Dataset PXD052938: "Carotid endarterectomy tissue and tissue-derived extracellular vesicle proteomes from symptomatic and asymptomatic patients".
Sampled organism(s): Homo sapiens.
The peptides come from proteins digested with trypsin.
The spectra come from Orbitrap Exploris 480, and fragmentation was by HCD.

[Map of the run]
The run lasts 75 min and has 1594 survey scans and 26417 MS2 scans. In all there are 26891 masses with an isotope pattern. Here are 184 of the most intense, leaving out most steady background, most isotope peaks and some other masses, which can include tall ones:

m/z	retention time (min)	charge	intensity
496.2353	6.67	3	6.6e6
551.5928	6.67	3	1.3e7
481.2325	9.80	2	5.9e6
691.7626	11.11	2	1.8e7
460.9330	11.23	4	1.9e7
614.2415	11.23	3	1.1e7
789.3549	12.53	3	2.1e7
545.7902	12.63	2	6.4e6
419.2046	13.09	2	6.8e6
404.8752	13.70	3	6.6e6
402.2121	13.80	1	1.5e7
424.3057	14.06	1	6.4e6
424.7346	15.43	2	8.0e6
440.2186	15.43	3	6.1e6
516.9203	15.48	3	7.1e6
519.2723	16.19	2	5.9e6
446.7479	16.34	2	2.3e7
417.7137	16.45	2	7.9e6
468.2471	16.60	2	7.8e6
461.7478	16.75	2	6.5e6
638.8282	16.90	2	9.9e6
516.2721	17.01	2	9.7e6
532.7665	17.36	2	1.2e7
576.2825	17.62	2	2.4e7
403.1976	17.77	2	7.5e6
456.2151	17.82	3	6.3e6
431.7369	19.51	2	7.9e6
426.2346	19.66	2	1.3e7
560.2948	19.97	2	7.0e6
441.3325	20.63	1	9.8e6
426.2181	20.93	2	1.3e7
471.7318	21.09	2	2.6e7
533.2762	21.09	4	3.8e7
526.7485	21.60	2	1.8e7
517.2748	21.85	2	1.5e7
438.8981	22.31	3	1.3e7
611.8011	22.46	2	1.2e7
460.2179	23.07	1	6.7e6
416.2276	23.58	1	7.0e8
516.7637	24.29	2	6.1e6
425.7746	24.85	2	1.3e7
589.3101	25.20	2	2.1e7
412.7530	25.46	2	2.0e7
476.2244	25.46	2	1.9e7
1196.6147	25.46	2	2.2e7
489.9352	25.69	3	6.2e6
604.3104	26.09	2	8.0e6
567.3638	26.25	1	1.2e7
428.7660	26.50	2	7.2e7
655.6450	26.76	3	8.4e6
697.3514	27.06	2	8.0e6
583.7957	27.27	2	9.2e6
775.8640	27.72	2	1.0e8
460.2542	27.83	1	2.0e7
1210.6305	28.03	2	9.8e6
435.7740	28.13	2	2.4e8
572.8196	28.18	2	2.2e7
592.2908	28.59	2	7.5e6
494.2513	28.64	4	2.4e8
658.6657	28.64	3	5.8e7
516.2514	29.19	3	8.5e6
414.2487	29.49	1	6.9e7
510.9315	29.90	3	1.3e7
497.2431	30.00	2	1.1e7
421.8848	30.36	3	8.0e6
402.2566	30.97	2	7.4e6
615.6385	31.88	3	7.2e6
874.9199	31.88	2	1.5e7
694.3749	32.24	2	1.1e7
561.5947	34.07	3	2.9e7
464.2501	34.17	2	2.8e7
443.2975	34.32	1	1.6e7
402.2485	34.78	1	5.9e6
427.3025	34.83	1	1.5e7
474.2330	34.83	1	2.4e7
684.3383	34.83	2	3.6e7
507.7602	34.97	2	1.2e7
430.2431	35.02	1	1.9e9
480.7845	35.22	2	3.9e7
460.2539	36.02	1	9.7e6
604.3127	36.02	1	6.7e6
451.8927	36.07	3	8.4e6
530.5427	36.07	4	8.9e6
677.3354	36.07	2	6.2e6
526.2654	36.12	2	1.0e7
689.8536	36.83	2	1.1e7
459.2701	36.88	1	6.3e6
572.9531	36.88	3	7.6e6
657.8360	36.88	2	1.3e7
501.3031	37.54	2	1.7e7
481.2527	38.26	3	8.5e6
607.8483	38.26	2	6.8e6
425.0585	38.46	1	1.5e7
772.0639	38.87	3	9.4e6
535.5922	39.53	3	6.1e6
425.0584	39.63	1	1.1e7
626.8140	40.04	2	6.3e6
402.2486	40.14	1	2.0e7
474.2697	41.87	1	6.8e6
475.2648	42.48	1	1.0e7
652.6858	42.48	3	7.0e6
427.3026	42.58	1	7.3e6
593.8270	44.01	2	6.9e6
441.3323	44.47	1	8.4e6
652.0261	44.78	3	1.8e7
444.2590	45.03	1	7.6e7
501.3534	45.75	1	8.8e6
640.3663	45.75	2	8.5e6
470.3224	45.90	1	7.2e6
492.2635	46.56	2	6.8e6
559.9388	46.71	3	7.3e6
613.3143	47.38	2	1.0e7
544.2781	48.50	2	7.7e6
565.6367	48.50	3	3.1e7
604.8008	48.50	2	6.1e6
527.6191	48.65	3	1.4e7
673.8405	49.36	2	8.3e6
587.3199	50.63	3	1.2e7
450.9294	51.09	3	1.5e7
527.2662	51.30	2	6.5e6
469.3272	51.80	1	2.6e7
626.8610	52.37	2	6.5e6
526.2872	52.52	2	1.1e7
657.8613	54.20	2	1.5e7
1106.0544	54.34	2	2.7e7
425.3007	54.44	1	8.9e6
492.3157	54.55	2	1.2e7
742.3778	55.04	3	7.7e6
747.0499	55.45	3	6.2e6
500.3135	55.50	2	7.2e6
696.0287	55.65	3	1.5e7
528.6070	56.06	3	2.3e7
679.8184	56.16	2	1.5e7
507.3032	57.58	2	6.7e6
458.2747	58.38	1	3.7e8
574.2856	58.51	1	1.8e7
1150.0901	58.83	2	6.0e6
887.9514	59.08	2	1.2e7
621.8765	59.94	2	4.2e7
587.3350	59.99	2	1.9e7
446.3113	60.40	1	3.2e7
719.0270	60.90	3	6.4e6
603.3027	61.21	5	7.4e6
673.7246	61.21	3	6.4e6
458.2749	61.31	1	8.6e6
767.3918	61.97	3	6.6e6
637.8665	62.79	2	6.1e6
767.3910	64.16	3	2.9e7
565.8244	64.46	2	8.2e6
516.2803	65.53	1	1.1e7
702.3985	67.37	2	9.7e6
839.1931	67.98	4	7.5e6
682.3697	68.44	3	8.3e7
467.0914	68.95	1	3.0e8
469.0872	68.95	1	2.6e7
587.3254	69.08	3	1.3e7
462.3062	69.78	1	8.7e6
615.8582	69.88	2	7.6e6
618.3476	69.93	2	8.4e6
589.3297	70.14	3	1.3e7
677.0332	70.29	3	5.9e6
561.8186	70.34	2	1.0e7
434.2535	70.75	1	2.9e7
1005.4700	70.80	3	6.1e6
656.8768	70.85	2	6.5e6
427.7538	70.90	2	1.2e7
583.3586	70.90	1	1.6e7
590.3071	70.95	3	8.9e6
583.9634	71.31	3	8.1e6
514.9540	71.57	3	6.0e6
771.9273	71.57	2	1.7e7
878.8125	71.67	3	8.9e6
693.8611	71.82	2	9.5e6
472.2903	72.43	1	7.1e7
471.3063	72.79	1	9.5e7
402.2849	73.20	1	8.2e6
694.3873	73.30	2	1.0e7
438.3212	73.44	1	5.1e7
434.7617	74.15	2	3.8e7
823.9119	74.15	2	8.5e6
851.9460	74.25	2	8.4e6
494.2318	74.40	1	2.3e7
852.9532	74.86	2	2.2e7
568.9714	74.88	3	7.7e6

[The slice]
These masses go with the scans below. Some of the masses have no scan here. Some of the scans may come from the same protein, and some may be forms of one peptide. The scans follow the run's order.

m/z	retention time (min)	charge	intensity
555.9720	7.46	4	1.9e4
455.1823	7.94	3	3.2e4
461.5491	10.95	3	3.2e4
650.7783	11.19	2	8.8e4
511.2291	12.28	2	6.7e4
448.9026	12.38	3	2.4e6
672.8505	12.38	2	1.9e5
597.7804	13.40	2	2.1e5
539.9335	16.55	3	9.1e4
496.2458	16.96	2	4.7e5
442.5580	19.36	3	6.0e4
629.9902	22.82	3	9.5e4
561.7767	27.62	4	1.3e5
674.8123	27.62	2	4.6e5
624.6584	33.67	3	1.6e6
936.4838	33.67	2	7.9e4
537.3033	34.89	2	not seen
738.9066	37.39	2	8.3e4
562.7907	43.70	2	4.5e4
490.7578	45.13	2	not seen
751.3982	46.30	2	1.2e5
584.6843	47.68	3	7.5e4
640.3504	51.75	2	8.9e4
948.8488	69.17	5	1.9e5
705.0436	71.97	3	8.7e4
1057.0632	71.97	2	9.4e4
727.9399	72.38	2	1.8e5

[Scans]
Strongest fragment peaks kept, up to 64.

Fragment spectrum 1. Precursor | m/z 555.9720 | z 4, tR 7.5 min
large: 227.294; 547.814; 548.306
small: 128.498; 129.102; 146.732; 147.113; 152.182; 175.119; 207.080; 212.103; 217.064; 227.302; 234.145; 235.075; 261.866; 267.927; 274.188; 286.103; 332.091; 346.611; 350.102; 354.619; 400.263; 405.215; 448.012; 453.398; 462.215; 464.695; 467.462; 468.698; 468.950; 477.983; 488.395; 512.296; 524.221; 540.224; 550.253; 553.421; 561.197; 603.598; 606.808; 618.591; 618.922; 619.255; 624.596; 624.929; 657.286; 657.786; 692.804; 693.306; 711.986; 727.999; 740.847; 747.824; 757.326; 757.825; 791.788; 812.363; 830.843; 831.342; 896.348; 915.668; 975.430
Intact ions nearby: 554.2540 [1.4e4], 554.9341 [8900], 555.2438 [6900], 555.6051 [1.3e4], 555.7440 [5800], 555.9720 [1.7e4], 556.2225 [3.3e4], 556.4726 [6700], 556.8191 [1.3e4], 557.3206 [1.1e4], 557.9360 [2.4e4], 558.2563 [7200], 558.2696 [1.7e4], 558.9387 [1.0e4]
Annotation: y1 (175.119) | y2 (274.188) | y7 (812.363) | y8 (975.430) | y11²⁺ (657.286) | y12²⁺ (692.804) | y13²⁺ (757.326) | y14²⁺ (830.843) | y16³⁺ (624.596) | y16⁴⁺ (468.698) | b2 (235.075) | b3 (350.102) | b5 (561.197) | b2-H2O (217.064) | b3-CH4SO (286.103) | b3-H2O (332.091) | a2 (207.080) | y16⁴⁺+i (468.950) | y16³⁺+i (624.929) | y14²⁺+i (831.342)
Proposed peptides: {"M[Oxidation]SDPNM[Oxidation]EANSHYGHNDDVR": "99%"}

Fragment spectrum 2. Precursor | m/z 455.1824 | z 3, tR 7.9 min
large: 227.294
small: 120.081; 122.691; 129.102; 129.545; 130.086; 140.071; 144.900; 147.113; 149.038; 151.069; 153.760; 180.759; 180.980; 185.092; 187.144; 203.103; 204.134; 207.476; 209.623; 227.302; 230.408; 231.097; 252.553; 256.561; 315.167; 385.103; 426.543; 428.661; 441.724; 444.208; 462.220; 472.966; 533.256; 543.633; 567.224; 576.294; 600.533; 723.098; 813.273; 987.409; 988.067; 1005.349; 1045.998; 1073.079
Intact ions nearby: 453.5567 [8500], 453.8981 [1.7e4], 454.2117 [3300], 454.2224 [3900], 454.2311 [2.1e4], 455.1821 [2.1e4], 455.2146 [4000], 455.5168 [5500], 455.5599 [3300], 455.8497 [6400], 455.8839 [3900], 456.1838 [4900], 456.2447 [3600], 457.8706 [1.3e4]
Annotation: no ion series assigned
Proposed peptides: no reliable match

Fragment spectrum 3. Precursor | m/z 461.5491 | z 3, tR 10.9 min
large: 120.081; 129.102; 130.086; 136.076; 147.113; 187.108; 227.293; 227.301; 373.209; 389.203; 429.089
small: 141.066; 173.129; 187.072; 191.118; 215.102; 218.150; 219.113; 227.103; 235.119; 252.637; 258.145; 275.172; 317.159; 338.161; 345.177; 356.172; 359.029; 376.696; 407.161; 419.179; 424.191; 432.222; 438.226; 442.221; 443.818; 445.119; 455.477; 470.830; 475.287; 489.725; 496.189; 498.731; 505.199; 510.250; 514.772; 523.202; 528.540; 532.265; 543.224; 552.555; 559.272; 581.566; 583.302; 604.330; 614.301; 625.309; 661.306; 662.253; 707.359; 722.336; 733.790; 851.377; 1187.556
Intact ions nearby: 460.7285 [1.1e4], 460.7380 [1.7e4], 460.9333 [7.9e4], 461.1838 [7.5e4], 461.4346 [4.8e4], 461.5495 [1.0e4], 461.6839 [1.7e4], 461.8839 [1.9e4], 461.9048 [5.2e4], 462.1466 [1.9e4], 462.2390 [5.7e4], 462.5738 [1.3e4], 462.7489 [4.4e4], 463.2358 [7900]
Annotation: y1 (147.113) | y3 (373.209) | y3²⁺ (187.108) | y5 (559.272) | y6 (722.336) | y7 (851.377) | b4 (419.179) | b5 (532.265) | b6 (661.306) | y1-H2O (129.102) | y1-NH3 (130.086) | y2-H2O (258.145) | imm. Y (136.076)
Proposed peptides: {"HHSGLEYADPEK": "99%"}

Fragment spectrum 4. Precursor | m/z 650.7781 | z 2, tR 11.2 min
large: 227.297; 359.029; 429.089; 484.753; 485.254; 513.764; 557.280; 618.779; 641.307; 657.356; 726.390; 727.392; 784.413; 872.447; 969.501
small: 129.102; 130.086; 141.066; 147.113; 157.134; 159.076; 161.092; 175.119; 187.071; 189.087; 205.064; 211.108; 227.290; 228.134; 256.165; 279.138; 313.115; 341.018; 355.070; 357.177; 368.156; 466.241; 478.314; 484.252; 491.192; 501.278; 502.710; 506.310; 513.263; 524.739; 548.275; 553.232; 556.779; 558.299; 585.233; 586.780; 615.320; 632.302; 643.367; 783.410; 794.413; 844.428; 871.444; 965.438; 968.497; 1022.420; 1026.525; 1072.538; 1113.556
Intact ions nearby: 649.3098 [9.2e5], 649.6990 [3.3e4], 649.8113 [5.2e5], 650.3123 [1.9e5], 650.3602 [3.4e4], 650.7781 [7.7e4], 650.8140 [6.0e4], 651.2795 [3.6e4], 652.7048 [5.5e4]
Annotation: y2 (279.138) | y8 (965.438) | b2 (189.087) | b6²⁺ (368.156) | b9 (1022.420) | b10²⁺ (585.233) | b9-H2O²⁺ (502.710) | a2 (161.092) | precursor-CH4SO²⁺ (618.779)
Proposed peptides: {"TSM[Oxidation]NERETGM[Oxidation]L": "90%"}
Looks chimeric with: GESGPSGPAGPTGAR, 2+, precursor 649.31. Ions: y1 (175.119) | b2 (187.071) | y5 (501.278) | y6 (558.299) | y8 (726.390) | y9 (783.410)

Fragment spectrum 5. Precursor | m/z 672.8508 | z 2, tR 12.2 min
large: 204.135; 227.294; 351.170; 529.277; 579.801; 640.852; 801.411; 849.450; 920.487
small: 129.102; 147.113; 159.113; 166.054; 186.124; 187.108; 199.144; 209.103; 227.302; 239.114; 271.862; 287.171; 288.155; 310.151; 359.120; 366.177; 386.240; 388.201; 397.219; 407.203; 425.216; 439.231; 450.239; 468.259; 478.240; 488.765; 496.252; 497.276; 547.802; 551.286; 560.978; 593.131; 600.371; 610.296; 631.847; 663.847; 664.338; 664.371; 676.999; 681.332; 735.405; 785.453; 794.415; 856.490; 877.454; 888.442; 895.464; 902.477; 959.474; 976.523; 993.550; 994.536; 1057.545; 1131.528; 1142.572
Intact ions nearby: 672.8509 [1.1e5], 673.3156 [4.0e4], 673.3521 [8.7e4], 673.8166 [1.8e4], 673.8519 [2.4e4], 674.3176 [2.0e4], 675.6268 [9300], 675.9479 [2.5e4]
Annotation: y1 (147.113) | y2 (204.135) | y3 (351.170) | y4 (450.239) | y5 (551.286) | y6 (664.371) | y7 (735.405) | y8 (849.450) | y9 (920.487) | y10 (1057.545) | y10²⁺ (529.277) | y11²⁺ (579.801) | b2 (187.108) | b3 (288.155) | b4 (425.216) | b5 (496.252) | b6 (610.296) | b7 (681.332) | b8 (794.415) | b9 (895.464) | b10 (994.536) | y1-H2O (129.102) | y2-H2O (186.124) | y3-CH4SO (287.171) | y4-CH4SO (386.240) | y6-CH4SO (600.371) | y8-CH4SO (785.453) | y9-CH4SO (856.490) | y9-H2O (902.477) | y10-CH4SO (993.550) | y10-CH4SO²⁺ (497.276) | y11-CH4SO²⁺ (547.802) | b4-H2O (407.203) | b5-H2O (478.240) | b9-H2O (877.454) | b9-H2O²⁺ (439.231) | b10-H2O (976.523) | b10-H2O²⁺ (488.765) | a2 (159.113) | a4 (397.219) | a5 (468.259) | precursor-CH4SO²⁺ (640.852) | precursor-H2O²⁺ (663.847) | precursor-NH3²⁺ (664.338) | int. HA (209.103) | int. TH (239.114) | int. THA (310.151)
Proposed peptides: {"SVTHANALTVM[Oxidation]GK": "99%"}

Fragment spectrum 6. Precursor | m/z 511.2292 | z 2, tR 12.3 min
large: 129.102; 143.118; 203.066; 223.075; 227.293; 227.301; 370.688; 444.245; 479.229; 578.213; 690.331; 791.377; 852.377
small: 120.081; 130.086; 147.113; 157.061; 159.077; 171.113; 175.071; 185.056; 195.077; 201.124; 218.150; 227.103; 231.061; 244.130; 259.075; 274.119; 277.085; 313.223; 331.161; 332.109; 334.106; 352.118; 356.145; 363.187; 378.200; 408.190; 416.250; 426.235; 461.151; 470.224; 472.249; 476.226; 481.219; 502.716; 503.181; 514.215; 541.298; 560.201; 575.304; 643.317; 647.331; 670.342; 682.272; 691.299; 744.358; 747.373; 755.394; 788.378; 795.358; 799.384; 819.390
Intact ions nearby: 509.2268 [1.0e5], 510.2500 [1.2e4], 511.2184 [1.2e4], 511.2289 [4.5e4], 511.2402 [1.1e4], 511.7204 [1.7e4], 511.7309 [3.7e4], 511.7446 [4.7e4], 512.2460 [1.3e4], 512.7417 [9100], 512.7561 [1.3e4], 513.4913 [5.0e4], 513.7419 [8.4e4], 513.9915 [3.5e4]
Annotation: y2 (223.075) | y3 (352.118) | y5 (578.213) | y6 (691.299) | y7 (819.390) | b2 (203.066) | b3 (331.161) | b4 (444.245) | b5 (541.298) | b6 (670.342) | b7 (799.384) | y2-CH4SO (159.077) | y3-H2O (334.106) | y5-CH4SO (514.215) | y5-H2O (560.201) | y7-CH4SO (755.394) | b2-H2O (185.056) | b4-H2O (426.235) | a2 (175.071) | a4 (416.250) | precursor-CH4SO²⁺ (479.229) | precursor-NH3²⁺ (502.716) | int. PEE (356.145) | int. PEEM[Oxidation] (503.181)
Proposed peptides: {"SDKLPEEM[Oxidation]G": "99%"}

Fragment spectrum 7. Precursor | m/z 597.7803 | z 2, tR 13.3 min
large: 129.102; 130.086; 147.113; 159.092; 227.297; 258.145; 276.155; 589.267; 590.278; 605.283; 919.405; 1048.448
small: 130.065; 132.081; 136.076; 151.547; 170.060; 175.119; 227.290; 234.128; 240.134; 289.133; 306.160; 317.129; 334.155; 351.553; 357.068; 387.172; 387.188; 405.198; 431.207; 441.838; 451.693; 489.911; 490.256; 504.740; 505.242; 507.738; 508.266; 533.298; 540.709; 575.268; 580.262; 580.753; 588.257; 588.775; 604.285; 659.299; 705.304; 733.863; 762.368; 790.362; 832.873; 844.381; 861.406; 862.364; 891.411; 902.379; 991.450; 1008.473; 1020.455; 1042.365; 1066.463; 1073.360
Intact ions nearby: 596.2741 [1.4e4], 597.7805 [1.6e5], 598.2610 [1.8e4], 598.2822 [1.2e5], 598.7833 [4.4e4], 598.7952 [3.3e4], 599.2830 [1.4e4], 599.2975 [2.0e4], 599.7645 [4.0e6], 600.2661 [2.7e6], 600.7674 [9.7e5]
Annotation: y1 (147.113) | y2 (276.155) | y3 (405.198) | y5 (590.278) | y6 (705.304) | y7 (861.406) | y7²⁺ (431.207) | y8 (1008.473) | y8²⁺ (504.740) | b2 (334.155) | b3 (490.256) | b4 (605.283) | b6 (790.362) | b7 (919.405) | b8 (1048.448) | y1-H2O (129.102) | y1-NH3 (130.086) | y2-H2O (258.145) | y3-H2O (387.188) | y7-NH3 (844.381) | y8-NH3 (991.450) | b4-NH3 (588.257) | b6-NH3²⁺ (387.172) | b7-NH3 (902.379) | b7-NH3²⁺ (451.693) | a2 (306.160) | a6 (762.368) | a7 (891.411) | a8 (1020.455) | precursor-H2O²⁺ (588.775) | precursor-NH3²⁺ (589.267) | imm. W (159.092) | y8²⁺+i (505.242)
Proposed peptides: {"WFRN[Deamidated]GQEEK": "99%"}

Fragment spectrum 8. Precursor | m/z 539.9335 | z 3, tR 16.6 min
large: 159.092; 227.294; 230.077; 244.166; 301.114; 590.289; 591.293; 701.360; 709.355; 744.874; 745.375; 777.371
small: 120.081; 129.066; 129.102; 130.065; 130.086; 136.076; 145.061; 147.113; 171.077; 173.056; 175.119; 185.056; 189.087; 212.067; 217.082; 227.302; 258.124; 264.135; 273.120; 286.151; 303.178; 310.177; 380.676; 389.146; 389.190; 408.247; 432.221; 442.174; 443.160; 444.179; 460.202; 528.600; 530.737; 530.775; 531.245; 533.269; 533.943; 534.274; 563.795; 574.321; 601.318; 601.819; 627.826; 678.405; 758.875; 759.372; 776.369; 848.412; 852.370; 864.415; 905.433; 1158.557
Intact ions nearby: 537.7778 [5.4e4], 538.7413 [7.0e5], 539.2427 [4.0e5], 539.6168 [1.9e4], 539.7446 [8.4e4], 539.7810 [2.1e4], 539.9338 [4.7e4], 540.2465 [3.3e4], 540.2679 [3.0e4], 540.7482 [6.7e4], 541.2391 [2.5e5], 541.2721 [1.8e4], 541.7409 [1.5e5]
Annotation: y1 (147.113) | y2 (244.166) | y11²⁺ (563.795) | y12²⁺ (627.826) | y13²⁺ (701.360) | y14²⁺ (758.875) | b2 (217.082) | y1-H2O (129.102) | y1-NH3 (130.086) | a2 (189.087) | imm. F (120.081) | y14²⁺+i (759.372)
Proposed peptides: {"TDFQRPAGAAETEPK": "99%"}

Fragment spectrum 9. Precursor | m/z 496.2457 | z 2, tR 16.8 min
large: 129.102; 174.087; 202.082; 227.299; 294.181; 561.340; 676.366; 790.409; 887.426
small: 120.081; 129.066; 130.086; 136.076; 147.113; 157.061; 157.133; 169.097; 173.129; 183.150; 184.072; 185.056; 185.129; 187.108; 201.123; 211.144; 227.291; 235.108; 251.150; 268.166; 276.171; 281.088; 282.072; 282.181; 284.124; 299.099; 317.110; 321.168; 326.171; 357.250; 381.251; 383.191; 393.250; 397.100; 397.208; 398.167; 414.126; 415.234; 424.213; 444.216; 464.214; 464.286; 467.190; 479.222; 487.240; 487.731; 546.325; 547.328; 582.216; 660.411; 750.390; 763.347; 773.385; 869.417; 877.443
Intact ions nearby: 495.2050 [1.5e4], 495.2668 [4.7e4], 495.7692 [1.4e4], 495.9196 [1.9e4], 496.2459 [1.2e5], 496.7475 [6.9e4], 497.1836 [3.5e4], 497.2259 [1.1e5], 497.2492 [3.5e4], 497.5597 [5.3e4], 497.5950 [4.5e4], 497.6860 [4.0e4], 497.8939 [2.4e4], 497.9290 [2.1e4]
Annotation: y1 (147.113) | y2 (294.181) | y3 (393.250) | y4 (464.286) | y5 (561.340) | y6 (676.366) | y7 (790.409) | y8 (877.443) | b2 (202.082) | y1-H2O (129.102) | y1-NH3 (130.086) | y2-H2O (276.171) | y7-NH3 (773.385) | b2-H2O (184.072) | b2-NH3 (185.056) | b3-NH3 (299.099) | b4-NH3 (414.126) | b6-NH3 (582.216) | a2 (174.087) | precursor-H2O²⁺ (487.240) | precursor-NH3²⁺ (487.731) | int. PA (169.097) | int. PAV (268.166) | int. DPA (284.124) | int. SND (317.110) | int. DPAV (383.191) | int. NDPA (398.167) | int. PAVF (415.234) | imm. F (120.081)
Proposed peptides: {"NSNDPAVFK": "99%"}

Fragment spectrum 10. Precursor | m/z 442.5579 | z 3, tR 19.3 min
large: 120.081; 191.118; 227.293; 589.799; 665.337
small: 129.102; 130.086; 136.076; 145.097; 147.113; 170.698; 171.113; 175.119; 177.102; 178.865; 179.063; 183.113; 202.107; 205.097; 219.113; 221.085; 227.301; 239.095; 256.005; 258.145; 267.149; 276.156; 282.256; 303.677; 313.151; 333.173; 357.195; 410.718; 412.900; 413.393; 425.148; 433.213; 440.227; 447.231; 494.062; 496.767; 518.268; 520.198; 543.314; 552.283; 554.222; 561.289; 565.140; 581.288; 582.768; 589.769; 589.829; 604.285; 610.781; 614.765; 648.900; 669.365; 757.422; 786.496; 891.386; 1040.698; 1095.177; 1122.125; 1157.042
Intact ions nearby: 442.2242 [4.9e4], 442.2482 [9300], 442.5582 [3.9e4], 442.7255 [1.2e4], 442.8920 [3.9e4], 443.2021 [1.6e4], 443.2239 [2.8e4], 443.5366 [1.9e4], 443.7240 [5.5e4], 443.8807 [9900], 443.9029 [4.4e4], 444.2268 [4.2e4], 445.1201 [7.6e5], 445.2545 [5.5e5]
Annotation: y1 (175.119) | y6²⁺ (440.227) | y7²⁺ (496.767) | y8²⁺ (561.289) | y9²⁺ (589.799) | b2 (205.097) | y8-H2O²⁺ (552.283) | y9-NH3²⁺ (581.288) | a2 (177.102) | imm. F (120.081) | imm. Y (136.076)
Proposed peptides: {"FGEIREYQQR": "75%", "another sequence or form": "25%"}

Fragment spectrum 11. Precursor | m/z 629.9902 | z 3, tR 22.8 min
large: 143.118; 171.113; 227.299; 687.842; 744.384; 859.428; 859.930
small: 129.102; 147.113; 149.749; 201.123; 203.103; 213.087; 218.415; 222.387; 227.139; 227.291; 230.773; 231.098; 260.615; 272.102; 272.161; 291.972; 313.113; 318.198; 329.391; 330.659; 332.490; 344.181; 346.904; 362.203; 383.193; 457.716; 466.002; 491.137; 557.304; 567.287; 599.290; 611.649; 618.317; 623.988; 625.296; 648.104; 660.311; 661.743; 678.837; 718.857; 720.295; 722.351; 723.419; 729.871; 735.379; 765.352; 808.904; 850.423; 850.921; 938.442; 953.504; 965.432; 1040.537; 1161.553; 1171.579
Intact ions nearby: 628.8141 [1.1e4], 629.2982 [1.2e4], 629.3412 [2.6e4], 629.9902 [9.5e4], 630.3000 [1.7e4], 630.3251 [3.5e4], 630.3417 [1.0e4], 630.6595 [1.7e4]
Annotation: y1 (147.113) | y3 (362.203) | y6 (765.352) | y8 (965.432) | y10 (1161.553) | y12²⁺ (687.842) | y13²⁺ (744.384) | y14²⁺ (808.904) | y15²⁺ (859.428) | b2 (171.113) | b3 (272.161) | y1-H2O (129.102) | y5-H2O (660.311) | y5-H2O²⁺ (330.659) | y12-H2O²⁺ (678.837) | y13-H2O²⁺ (735.379) | y15-H2O²⁺ (850.423) | y15-NH3²⁺ (850.921) | b4-H2O (383.193) | a2 (143.118) | precursor-H2O³⁺ (623.988) | int. VT (201.123) | int. TE-CO (203.103) | int. TE-H2O (213.087) | int. TE (231.098) | int. TEL (344.181) | y15²⁺+i (859.930)
Proposed peptides: {"AVTELGRPVAESW[Oxidation]NSQK": "70%", "another sequence or form": "30%"}

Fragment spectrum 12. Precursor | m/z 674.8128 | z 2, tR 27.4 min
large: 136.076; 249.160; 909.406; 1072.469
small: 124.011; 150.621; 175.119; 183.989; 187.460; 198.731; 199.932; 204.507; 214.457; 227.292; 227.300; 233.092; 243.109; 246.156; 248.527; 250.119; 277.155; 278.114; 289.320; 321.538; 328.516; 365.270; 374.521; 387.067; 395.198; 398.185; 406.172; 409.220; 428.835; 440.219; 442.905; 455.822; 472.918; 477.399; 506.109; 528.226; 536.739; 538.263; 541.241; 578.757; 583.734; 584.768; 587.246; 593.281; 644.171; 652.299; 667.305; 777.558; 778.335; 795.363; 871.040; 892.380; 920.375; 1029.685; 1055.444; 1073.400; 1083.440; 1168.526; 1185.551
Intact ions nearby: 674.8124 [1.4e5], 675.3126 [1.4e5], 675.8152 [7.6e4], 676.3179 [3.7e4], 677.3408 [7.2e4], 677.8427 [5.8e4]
Annotation: y1 (175.119) | y2 (246.156) | y3 (409.220) | y4 (538.263) | y5 (667.305) | y6 (795.363) | y6²⁺ (398.185) | y7 (909.406) | y8 (1072.469) | y8²⁺ (536.739) | y9 (1185.551) | y9²⁺ (593.281) | b2 (277.155) | b3 (440.219) | y6-NH3 (778.335) | y7-NH3 (892.380) | y8-NH3 (1055.444) | y8-NH3²⁺ (528.226) | y9-NH3 (1168.526) | y9-NH3²⁺ (584.768) | a2 (249.160) | int. NQ (243.109) | int. YN-CO (250.119) | int. YN (278.114) | int. YNQ (406.172) | imm. Y (136.076)
Proposed peptides: {"YIYNQEEYAR": "99%"}

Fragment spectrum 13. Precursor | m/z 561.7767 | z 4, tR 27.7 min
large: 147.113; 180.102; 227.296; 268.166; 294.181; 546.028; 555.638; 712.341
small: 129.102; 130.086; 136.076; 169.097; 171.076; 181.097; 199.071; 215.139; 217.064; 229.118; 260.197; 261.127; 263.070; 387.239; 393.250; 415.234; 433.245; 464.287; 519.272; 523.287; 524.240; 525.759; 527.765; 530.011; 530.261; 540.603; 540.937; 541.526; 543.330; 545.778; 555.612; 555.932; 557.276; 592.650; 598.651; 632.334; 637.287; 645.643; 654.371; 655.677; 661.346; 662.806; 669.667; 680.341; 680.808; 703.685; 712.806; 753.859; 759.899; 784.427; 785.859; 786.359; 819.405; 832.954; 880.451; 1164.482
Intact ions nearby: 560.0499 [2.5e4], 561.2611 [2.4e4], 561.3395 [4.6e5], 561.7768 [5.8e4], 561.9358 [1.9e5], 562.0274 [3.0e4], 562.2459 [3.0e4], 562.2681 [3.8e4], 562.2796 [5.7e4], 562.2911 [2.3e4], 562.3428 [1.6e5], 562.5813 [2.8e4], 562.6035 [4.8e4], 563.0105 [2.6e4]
Annotation: y1 (147.113) | y10²⁺ (654.371) | y12²⁺ (784.427) | y12³⁺ (523.287) | y13²⁺ (832.954) | y13³⁺ (555.638) | y14³⁺ (598.651) | y15³⁺ (632.334) | y16³⁺ (661.346) | b2 (263.070) | y1-H2O (129.102) | y1-NH3 (130.086) | b2-CH4SO (199.071) | precursor-CH4SO⁴⁺ (545.778) | precursor-H2O⁴⁺ (557.276) | imm. Y (136.076) | precursor-CH4SO⁴⁺+i (546.028)
Proposed peptides: {"M[Oxidation]DSTEPPYSQK[Dimethyl]RYEEIVK": "30%", "another sequence or form": "70%"}

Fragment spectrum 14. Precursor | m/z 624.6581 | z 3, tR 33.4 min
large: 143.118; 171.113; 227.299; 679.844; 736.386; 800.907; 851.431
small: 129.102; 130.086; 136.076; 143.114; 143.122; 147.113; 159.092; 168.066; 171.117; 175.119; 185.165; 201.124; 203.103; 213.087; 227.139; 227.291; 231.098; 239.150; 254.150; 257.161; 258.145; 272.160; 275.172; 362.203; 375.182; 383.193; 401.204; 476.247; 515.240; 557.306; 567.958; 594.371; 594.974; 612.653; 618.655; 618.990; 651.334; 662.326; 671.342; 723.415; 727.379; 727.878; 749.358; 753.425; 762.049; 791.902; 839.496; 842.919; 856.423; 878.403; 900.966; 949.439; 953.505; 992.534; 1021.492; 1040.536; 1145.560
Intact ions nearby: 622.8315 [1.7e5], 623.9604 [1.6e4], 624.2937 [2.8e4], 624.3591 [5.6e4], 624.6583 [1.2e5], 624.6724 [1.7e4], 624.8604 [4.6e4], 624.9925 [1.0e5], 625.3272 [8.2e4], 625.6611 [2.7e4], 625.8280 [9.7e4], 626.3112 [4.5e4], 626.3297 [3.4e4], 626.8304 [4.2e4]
Annotation: y1 (147.113) | y2 (275.172) | y3 (362.203) | y4 (476.247) | y5 (662.326) | y6 (749.358) | y6²⁺ (375.182) | y7 (878.403) | y8 (949.439) | y10 (1145.560) | y11²⁺ (651.334) | y12²⁺ (679.844) | y13²⁺ (736.386) | y14²⁺ (800.907) | y15²⁺ (851.431) | y15³⁺ (567.958) | y16²⁺ (900.966) | b2 (171.113) | b3 (272.160) | b4 (401.204) | y1-H2O (129.102) | y1-NH3 (130.086) | y2-H2O (257.161) | y2-NH3 (258.145) | y13-H2O²⁺ (727.379) | y13-NH3²⁺ (727.878) | y14-H2O²⁺ (791.902) | y15-NH3²⁺ (842.919) | b3-H2O (254.150) | b4-H2O (383.193) | a2 (143.118) | precursor-H2O³⁺ (618.655) | int. VT (201.124) | int. TE-CO (203.103) | int. TE-H2O (213.087) | int. TE (231.098) | imm. W (159.092) | precursor-H2O³⁺+i (618.990)
Proposed peptides: {"AVTELGRPVAESWNSQK": "99%"}

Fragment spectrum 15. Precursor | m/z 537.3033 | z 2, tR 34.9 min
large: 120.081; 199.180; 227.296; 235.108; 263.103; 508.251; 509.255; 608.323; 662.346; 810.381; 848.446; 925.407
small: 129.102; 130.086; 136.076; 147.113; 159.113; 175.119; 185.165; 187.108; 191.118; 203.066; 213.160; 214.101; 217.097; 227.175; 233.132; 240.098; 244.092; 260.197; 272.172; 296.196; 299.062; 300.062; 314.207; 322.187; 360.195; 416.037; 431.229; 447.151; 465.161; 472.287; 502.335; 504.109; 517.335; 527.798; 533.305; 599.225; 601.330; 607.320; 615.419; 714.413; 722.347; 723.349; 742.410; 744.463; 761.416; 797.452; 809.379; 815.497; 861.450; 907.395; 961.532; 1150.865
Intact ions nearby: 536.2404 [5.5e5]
Annotation: y1 (175.119) | y2 (272.172) | y4 (472.287) | y5 (601.330) | y6 (714.413) | y7 (861.450) | y7²⁺ (431.229) | b2 (213.160) | b3 (360.195) | y7-CH4SO (797.452) | b3-CH4SO (296.196) | a2 (185.165)
Proposed peptides: {"LVM[Oxidation]LETVPR": "85%", "another sequence or form": "15%"}

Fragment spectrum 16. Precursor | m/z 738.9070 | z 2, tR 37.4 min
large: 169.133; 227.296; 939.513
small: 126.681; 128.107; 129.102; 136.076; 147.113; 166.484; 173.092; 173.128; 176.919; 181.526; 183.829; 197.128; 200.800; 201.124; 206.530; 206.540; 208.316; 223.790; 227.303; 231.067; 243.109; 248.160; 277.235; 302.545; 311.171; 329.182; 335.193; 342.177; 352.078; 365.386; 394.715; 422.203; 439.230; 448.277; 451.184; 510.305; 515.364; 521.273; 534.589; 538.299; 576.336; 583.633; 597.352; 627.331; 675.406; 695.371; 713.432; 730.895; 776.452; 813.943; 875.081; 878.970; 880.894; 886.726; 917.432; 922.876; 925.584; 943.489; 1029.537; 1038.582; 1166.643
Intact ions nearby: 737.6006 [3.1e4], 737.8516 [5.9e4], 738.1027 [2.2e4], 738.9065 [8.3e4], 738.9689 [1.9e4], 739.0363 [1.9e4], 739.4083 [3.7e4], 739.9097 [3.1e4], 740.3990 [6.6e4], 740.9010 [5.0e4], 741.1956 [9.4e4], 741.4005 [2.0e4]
Annotation: y1 (147.113) | y2 (248.160) | y3 (335.193) | y4 (448.277) | y5 (576.336) | y6 (675.406) | y7 (776.452) | y8 (939.513) | y9 (1038.582) | y10 (1166.643) | b2 (197.128) | b3 (311.171) | b4 (439.230) | b5 (538.299) | b9 (1029.537) | y1-H2O (129.102) | b4-NH3 (422.203) | b5-NH3 (521.273) | a2 (169.133) | a5 (510.305) | int. TV-CO (173.128) | int. TV (201.124) | int. NQ (243.109) | int. TVQ (329.182) | int. VNQ (342.177) | imm. Y (136.076)
Proposed peptides: {"PVNQVYTVQISTK": "99%"}

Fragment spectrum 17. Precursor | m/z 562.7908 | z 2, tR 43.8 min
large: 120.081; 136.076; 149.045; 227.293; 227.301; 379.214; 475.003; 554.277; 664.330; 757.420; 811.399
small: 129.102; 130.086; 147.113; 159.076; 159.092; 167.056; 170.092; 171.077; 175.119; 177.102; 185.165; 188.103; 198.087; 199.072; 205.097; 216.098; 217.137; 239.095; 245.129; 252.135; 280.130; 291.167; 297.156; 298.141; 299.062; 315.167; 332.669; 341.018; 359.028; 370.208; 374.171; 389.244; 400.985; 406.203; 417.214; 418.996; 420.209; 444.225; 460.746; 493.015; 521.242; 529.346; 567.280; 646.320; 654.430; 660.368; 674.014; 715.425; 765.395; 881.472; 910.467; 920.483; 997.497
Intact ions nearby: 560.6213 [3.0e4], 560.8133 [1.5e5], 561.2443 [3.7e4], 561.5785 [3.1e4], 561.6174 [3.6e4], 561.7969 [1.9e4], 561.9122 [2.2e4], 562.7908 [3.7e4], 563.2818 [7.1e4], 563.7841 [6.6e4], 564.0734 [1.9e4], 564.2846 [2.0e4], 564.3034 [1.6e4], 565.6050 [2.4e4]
Annotation: y1 (175.119) | y6 (660.368) | y7 (757.420) | y7²⁺ (379.214) | y8 (920.483) | y8²⁺ (460.746) | b2 (205.097) | y7-H2O²⁺ (370.208) | a2 (177.102) | precursor-NH3²⁺ (554.277) | imm. F (120.081) | imm. Y (136.076)
Proposed peptides: {"GFYPGSIEVR": "50%", "another sequence or form": "50%"}

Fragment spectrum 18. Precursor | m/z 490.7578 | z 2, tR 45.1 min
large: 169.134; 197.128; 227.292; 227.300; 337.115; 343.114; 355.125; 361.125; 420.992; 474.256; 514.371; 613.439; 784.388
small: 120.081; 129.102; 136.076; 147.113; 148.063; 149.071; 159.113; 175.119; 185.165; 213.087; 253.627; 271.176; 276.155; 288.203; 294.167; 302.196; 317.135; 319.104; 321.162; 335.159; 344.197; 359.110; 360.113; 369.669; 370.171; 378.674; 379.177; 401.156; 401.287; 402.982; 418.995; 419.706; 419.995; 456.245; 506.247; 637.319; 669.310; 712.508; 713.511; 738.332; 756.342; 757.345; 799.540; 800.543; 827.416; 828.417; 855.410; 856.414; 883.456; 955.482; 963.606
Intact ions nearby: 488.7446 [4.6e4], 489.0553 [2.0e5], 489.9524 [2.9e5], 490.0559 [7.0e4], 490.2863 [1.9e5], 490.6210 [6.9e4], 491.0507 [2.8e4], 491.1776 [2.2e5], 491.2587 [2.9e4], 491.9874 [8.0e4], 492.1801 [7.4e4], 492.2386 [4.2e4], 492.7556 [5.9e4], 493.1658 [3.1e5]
Annotation: y1 (147.113) | y2 (276.155) | y4 (474.256) | y5 (637.319) | y6 (784.388) | y7 (883.456) | b2 (197.128) | b3 (344.197) | y1-H2O (129.102) | y4-H2O (456.245) | a2 (169.134) | imm. F (120.081) | imm. Y (136.076)
Proposed peptides: {"PVFYPTEK": "99%"}

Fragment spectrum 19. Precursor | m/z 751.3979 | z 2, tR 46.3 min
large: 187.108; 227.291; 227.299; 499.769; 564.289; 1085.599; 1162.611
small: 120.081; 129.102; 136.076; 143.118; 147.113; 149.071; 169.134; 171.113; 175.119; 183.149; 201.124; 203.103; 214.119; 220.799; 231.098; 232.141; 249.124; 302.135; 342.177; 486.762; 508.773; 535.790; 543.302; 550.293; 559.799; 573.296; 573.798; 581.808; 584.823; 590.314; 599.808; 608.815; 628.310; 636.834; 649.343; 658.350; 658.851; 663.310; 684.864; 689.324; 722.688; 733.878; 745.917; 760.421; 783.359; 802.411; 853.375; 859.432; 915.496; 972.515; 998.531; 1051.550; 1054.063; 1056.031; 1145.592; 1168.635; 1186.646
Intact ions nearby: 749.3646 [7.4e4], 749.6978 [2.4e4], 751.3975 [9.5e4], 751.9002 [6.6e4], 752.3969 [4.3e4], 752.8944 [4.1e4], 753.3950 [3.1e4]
Annotation: y2 (187.108) | b2 (171.113) | b6 (663.310) | b8 (859.432) | b9 (972.515) | b9²⁺ (486.762) | b10 (1085.599) | b10²⁺ (543.302) | b11 (1186.646) | b12²⁺ (658.350) | y11-H2O²⁺ (608.815) | b11-H2O (1168.635) | b11-H2O²⁺ (584.823) | b12-H2O²⁺ (649.343) | b13-H2O²⁺ (684.864) | a2 (143.118) | int. TEA (302.135) | int. PEEHPV (689.324) | b12²⁺+i (658.851)
Proposed peptides: {"VAPEEHPVLLTEAP": "99%"}

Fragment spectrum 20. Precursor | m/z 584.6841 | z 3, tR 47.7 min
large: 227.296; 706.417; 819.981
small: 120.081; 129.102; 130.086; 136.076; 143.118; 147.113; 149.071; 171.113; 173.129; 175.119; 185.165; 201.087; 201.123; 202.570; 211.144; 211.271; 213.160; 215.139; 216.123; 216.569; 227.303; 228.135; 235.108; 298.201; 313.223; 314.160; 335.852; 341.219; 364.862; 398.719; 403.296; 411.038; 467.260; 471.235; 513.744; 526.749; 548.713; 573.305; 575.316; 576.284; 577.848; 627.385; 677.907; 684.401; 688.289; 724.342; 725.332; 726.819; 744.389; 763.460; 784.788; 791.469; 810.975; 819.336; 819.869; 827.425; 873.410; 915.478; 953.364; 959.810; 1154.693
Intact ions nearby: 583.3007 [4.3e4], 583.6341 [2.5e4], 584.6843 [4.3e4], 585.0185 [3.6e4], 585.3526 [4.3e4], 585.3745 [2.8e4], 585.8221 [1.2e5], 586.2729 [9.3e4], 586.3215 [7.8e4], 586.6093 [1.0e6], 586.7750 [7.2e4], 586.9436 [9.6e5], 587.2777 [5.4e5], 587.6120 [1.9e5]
Annotation: y1 (147.113) | y11 (1154.693) | y11²⁺ (577.848) | y12²⁺ (627.385) | y13²⁺ (677.907) | y14²⁺ (706.417) | y16²⁺ (791.469) | y17²⁺ (819.981) | b2 (171.113) | b3 (228.135) | b4 (341.219) | y1-H2O (129.102) | y1-NH3 (130.086) | y17-H2O²⁺ (810.975) | a2 (143.118) | a4 (313.223) | int. TV-CO (173.129) | int. VL-CO (185.165) | int. TV (201.123) | int. VL (213.160)
Proposed peptides: {"IGGIGTVPVGRVETGVLK": "90%"}

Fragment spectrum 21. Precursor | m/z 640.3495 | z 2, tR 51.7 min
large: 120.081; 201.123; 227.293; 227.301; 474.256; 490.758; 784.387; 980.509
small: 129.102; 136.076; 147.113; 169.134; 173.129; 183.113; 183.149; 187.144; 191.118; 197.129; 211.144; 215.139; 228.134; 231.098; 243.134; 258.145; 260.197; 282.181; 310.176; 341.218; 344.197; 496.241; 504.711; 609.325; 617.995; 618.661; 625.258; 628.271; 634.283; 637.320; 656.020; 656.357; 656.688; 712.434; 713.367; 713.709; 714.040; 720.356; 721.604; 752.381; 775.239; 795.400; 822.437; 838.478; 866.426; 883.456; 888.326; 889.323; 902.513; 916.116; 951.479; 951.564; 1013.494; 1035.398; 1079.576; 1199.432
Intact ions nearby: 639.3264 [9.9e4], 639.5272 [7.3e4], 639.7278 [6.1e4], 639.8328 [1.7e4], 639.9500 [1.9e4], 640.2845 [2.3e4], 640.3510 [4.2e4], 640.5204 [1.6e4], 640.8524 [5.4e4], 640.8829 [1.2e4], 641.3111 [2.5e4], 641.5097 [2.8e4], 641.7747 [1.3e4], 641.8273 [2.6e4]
Compared with scan 18, the neutral mass is about 299.18 Da heavier. Shared peaks include scan 18's y1, y4, y5, y6 and y7.
Annotation: y1 (147.113) | y4 (474.256) | y5 (637.320) | y6 (784.387) | y7 (883.456) | y8 (980.509) | y8²⁺ (490.758) | y9 (1079.576) | b2 (201.123) | y1-H2O (129.102) | y2-H2O (258.145) | y7-NH3 (866.426) | b2-H2O (183.113) | b3-H2O (282.181) | a2 (173.129) | int. VP-CO (169.134) | int. VP (197.129) | int. TE (231.098) | int. PVF (344.197) | imm. F (120.081) | imm. Y (136.076)
Proposed peptides: {"VTVPVFYPTEK": "99%"}

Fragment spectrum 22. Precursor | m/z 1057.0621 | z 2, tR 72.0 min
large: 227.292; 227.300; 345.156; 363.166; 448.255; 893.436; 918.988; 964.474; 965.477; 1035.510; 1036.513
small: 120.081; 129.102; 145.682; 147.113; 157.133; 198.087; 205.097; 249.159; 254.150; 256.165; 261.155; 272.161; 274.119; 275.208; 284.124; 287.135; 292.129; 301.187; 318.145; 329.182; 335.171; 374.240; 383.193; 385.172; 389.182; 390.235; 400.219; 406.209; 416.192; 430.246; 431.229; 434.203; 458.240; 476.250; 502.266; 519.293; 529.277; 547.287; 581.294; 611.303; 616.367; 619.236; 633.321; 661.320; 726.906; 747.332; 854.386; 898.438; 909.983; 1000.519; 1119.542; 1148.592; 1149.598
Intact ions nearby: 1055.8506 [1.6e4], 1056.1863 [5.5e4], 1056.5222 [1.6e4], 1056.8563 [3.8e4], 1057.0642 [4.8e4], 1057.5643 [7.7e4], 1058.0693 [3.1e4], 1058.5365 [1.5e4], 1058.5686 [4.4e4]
Annotation: y1 (147.113) | y2 (261.155) | y3 (374.240) | y5 (616.367) | y13²⁺ (726.906) | y17²⁺ (918.988) | y18²⁺ (1000.519) | b6 (661.320) | y1-H2O (129.102) | y17-H2O²⁺ (909.983) | a2 (249.159) | a6 (633.321)
Proposed peptides: {"LYPADTPVGNDQLLEILNK": "85%", "another sequence or form": "15%"}

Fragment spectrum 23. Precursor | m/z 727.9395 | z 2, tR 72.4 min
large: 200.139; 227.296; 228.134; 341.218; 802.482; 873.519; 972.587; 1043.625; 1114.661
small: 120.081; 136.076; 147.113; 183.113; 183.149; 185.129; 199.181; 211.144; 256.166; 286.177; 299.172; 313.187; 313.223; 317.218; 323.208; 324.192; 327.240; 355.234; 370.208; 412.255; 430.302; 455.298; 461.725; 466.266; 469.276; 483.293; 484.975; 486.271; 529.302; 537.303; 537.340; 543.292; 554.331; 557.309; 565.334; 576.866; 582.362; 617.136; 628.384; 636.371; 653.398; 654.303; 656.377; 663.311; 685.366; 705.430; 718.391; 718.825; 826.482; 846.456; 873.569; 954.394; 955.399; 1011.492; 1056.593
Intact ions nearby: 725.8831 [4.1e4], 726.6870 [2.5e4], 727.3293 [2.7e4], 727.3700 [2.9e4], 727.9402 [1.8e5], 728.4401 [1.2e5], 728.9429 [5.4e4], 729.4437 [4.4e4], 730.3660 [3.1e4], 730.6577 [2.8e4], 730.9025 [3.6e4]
Annotation: y1 (147.113) | y3 (317.218) | y4 (430.302) | y7 (705.430) | y8 (802.482) | y9 (873.519) | y10 (972.587) | y11 (1043.625) | y12 (1114.661) | b2 (228.134) | b3 (341.218) | b4 (412.255) | b5 (483.293) | b6 (582.362) | b7 (653.398) | b3-H2O (323.208) | b3-NH3 (324.192) | b5-NH3 (466.266) | b6-NH3 (565.334) | b7-NH3 (636.371) | a2 (200.139) | a3 (313.223) | a5 (455.298) | int. IA (185.129) | int. IAA (256.166) | int. AAVA (313.187) | int. IAAV (355.234) | int. PGAFL (486.271) | int. PGAFLG (543.292) | imm. F (120.081)
Proposed peptides: {"NLIAAVAPGAFLGLK": "99%"}

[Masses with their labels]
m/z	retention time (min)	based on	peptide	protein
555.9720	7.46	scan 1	M[Oxidation]SDPNM[Oxidation]EANSHYGHNDDVR	PECAM1
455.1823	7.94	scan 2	unknown	-
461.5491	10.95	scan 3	HHSGLEYADPEK	CAV2
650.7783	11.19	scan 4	TSM[Oxidation]NERETGM[Oxidation]L	CMKLR1
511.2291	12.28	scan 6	SDKLPEEM[Oxidation]G	MCAM
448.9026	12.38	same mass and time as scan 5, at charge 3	SVTHANALTVM[Oxidation]GK	SLC4A1
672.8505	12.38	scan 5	SVTHANALTVM[Oxidation]GK	SLC4A1
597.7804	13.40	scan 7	WFRN[Deamidated]GQEEK	HLA-DRB3 (or a close relative)
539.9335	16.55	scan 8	TDFQRPAGAAETEPK	LILRB3
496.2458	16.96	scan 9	NSNDPAVFK	PECAM1
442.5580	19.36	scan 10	FGEIREYQQR (uncertain)	CHST14, if the peptide is right
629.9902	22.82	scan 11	AVTELGRPVAESW[Oxidation]NSQK (uncertain)	HLA-DRB3, if the peptide is right
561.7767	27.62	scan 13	M[Oxidation]DSTEPPYSQK[Dimethyl]RYEEIVK (only a guess)	EEF1A1 (or a close relative), if the peptide is right
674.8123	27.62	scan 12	YIYNQEEYAR	HLA-DRB4
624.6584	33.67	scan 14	AVTELGRPVAESWNSQK	HLA-DRB3
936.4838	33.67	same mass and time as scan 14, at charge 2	AVTELGRPVAESWNSQK	HLA-DRB3
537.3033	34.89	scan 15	LVM[Oxidation]LETVPR	HLA-DRB3 (or a close relative)
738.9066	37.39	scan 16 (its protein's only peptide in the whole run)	PVNQVYTVQISTK	F3 (rests on one peptide)
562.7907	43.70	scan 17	GFYPGSIEVR (only a guess)	HLA-DRB3 (or a close relative), if the peptide is right
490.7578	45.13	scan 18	PVFYPTEK	MCAM
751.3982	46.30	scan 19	VAPEEHPVLLTEAP	ACTG1 (or a close relative)
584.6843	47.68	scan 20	IGGIGTVPVGRVETGVLK	EEF1A1 (or a close relative)
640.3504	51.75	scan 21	VTVPVFYPTEK	MCAM
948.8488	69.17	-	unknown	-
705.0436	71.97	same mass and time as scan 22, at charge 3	LYPADTPVGNDQLLEILNK	POSTN
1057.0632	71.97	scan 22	LYPADTPVGNDQLLEILNK	POSTN
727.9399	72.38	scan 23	NLIAAVAPGAFLGLK	IGFALS

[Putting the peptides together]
- Scans 1 and 9: 2 peptides of Platelet endothelial cell adhesion molecule (PECAM1, P16284). These scans cover residues 457-465 and 652-670 of its 738 residues.
- Scans 6, 18 and 21: 3 peptides of Cell surface glycoprotein MUC18 (MCAM, P43121). These scans cover residues 241-251 and 614-622 of its 646 residues.
- Scans 7, 14 and 15: 3 peptides of HLA class II histocompatibility antigen, DR beta 3 chain (HLA-DRB3, P79483). These scans cover residues 78-94, 160-168 and 187-195 of its 266 residues. 2 of the peptides could also come from a close relative. Scans 11 and 17 may belong here too.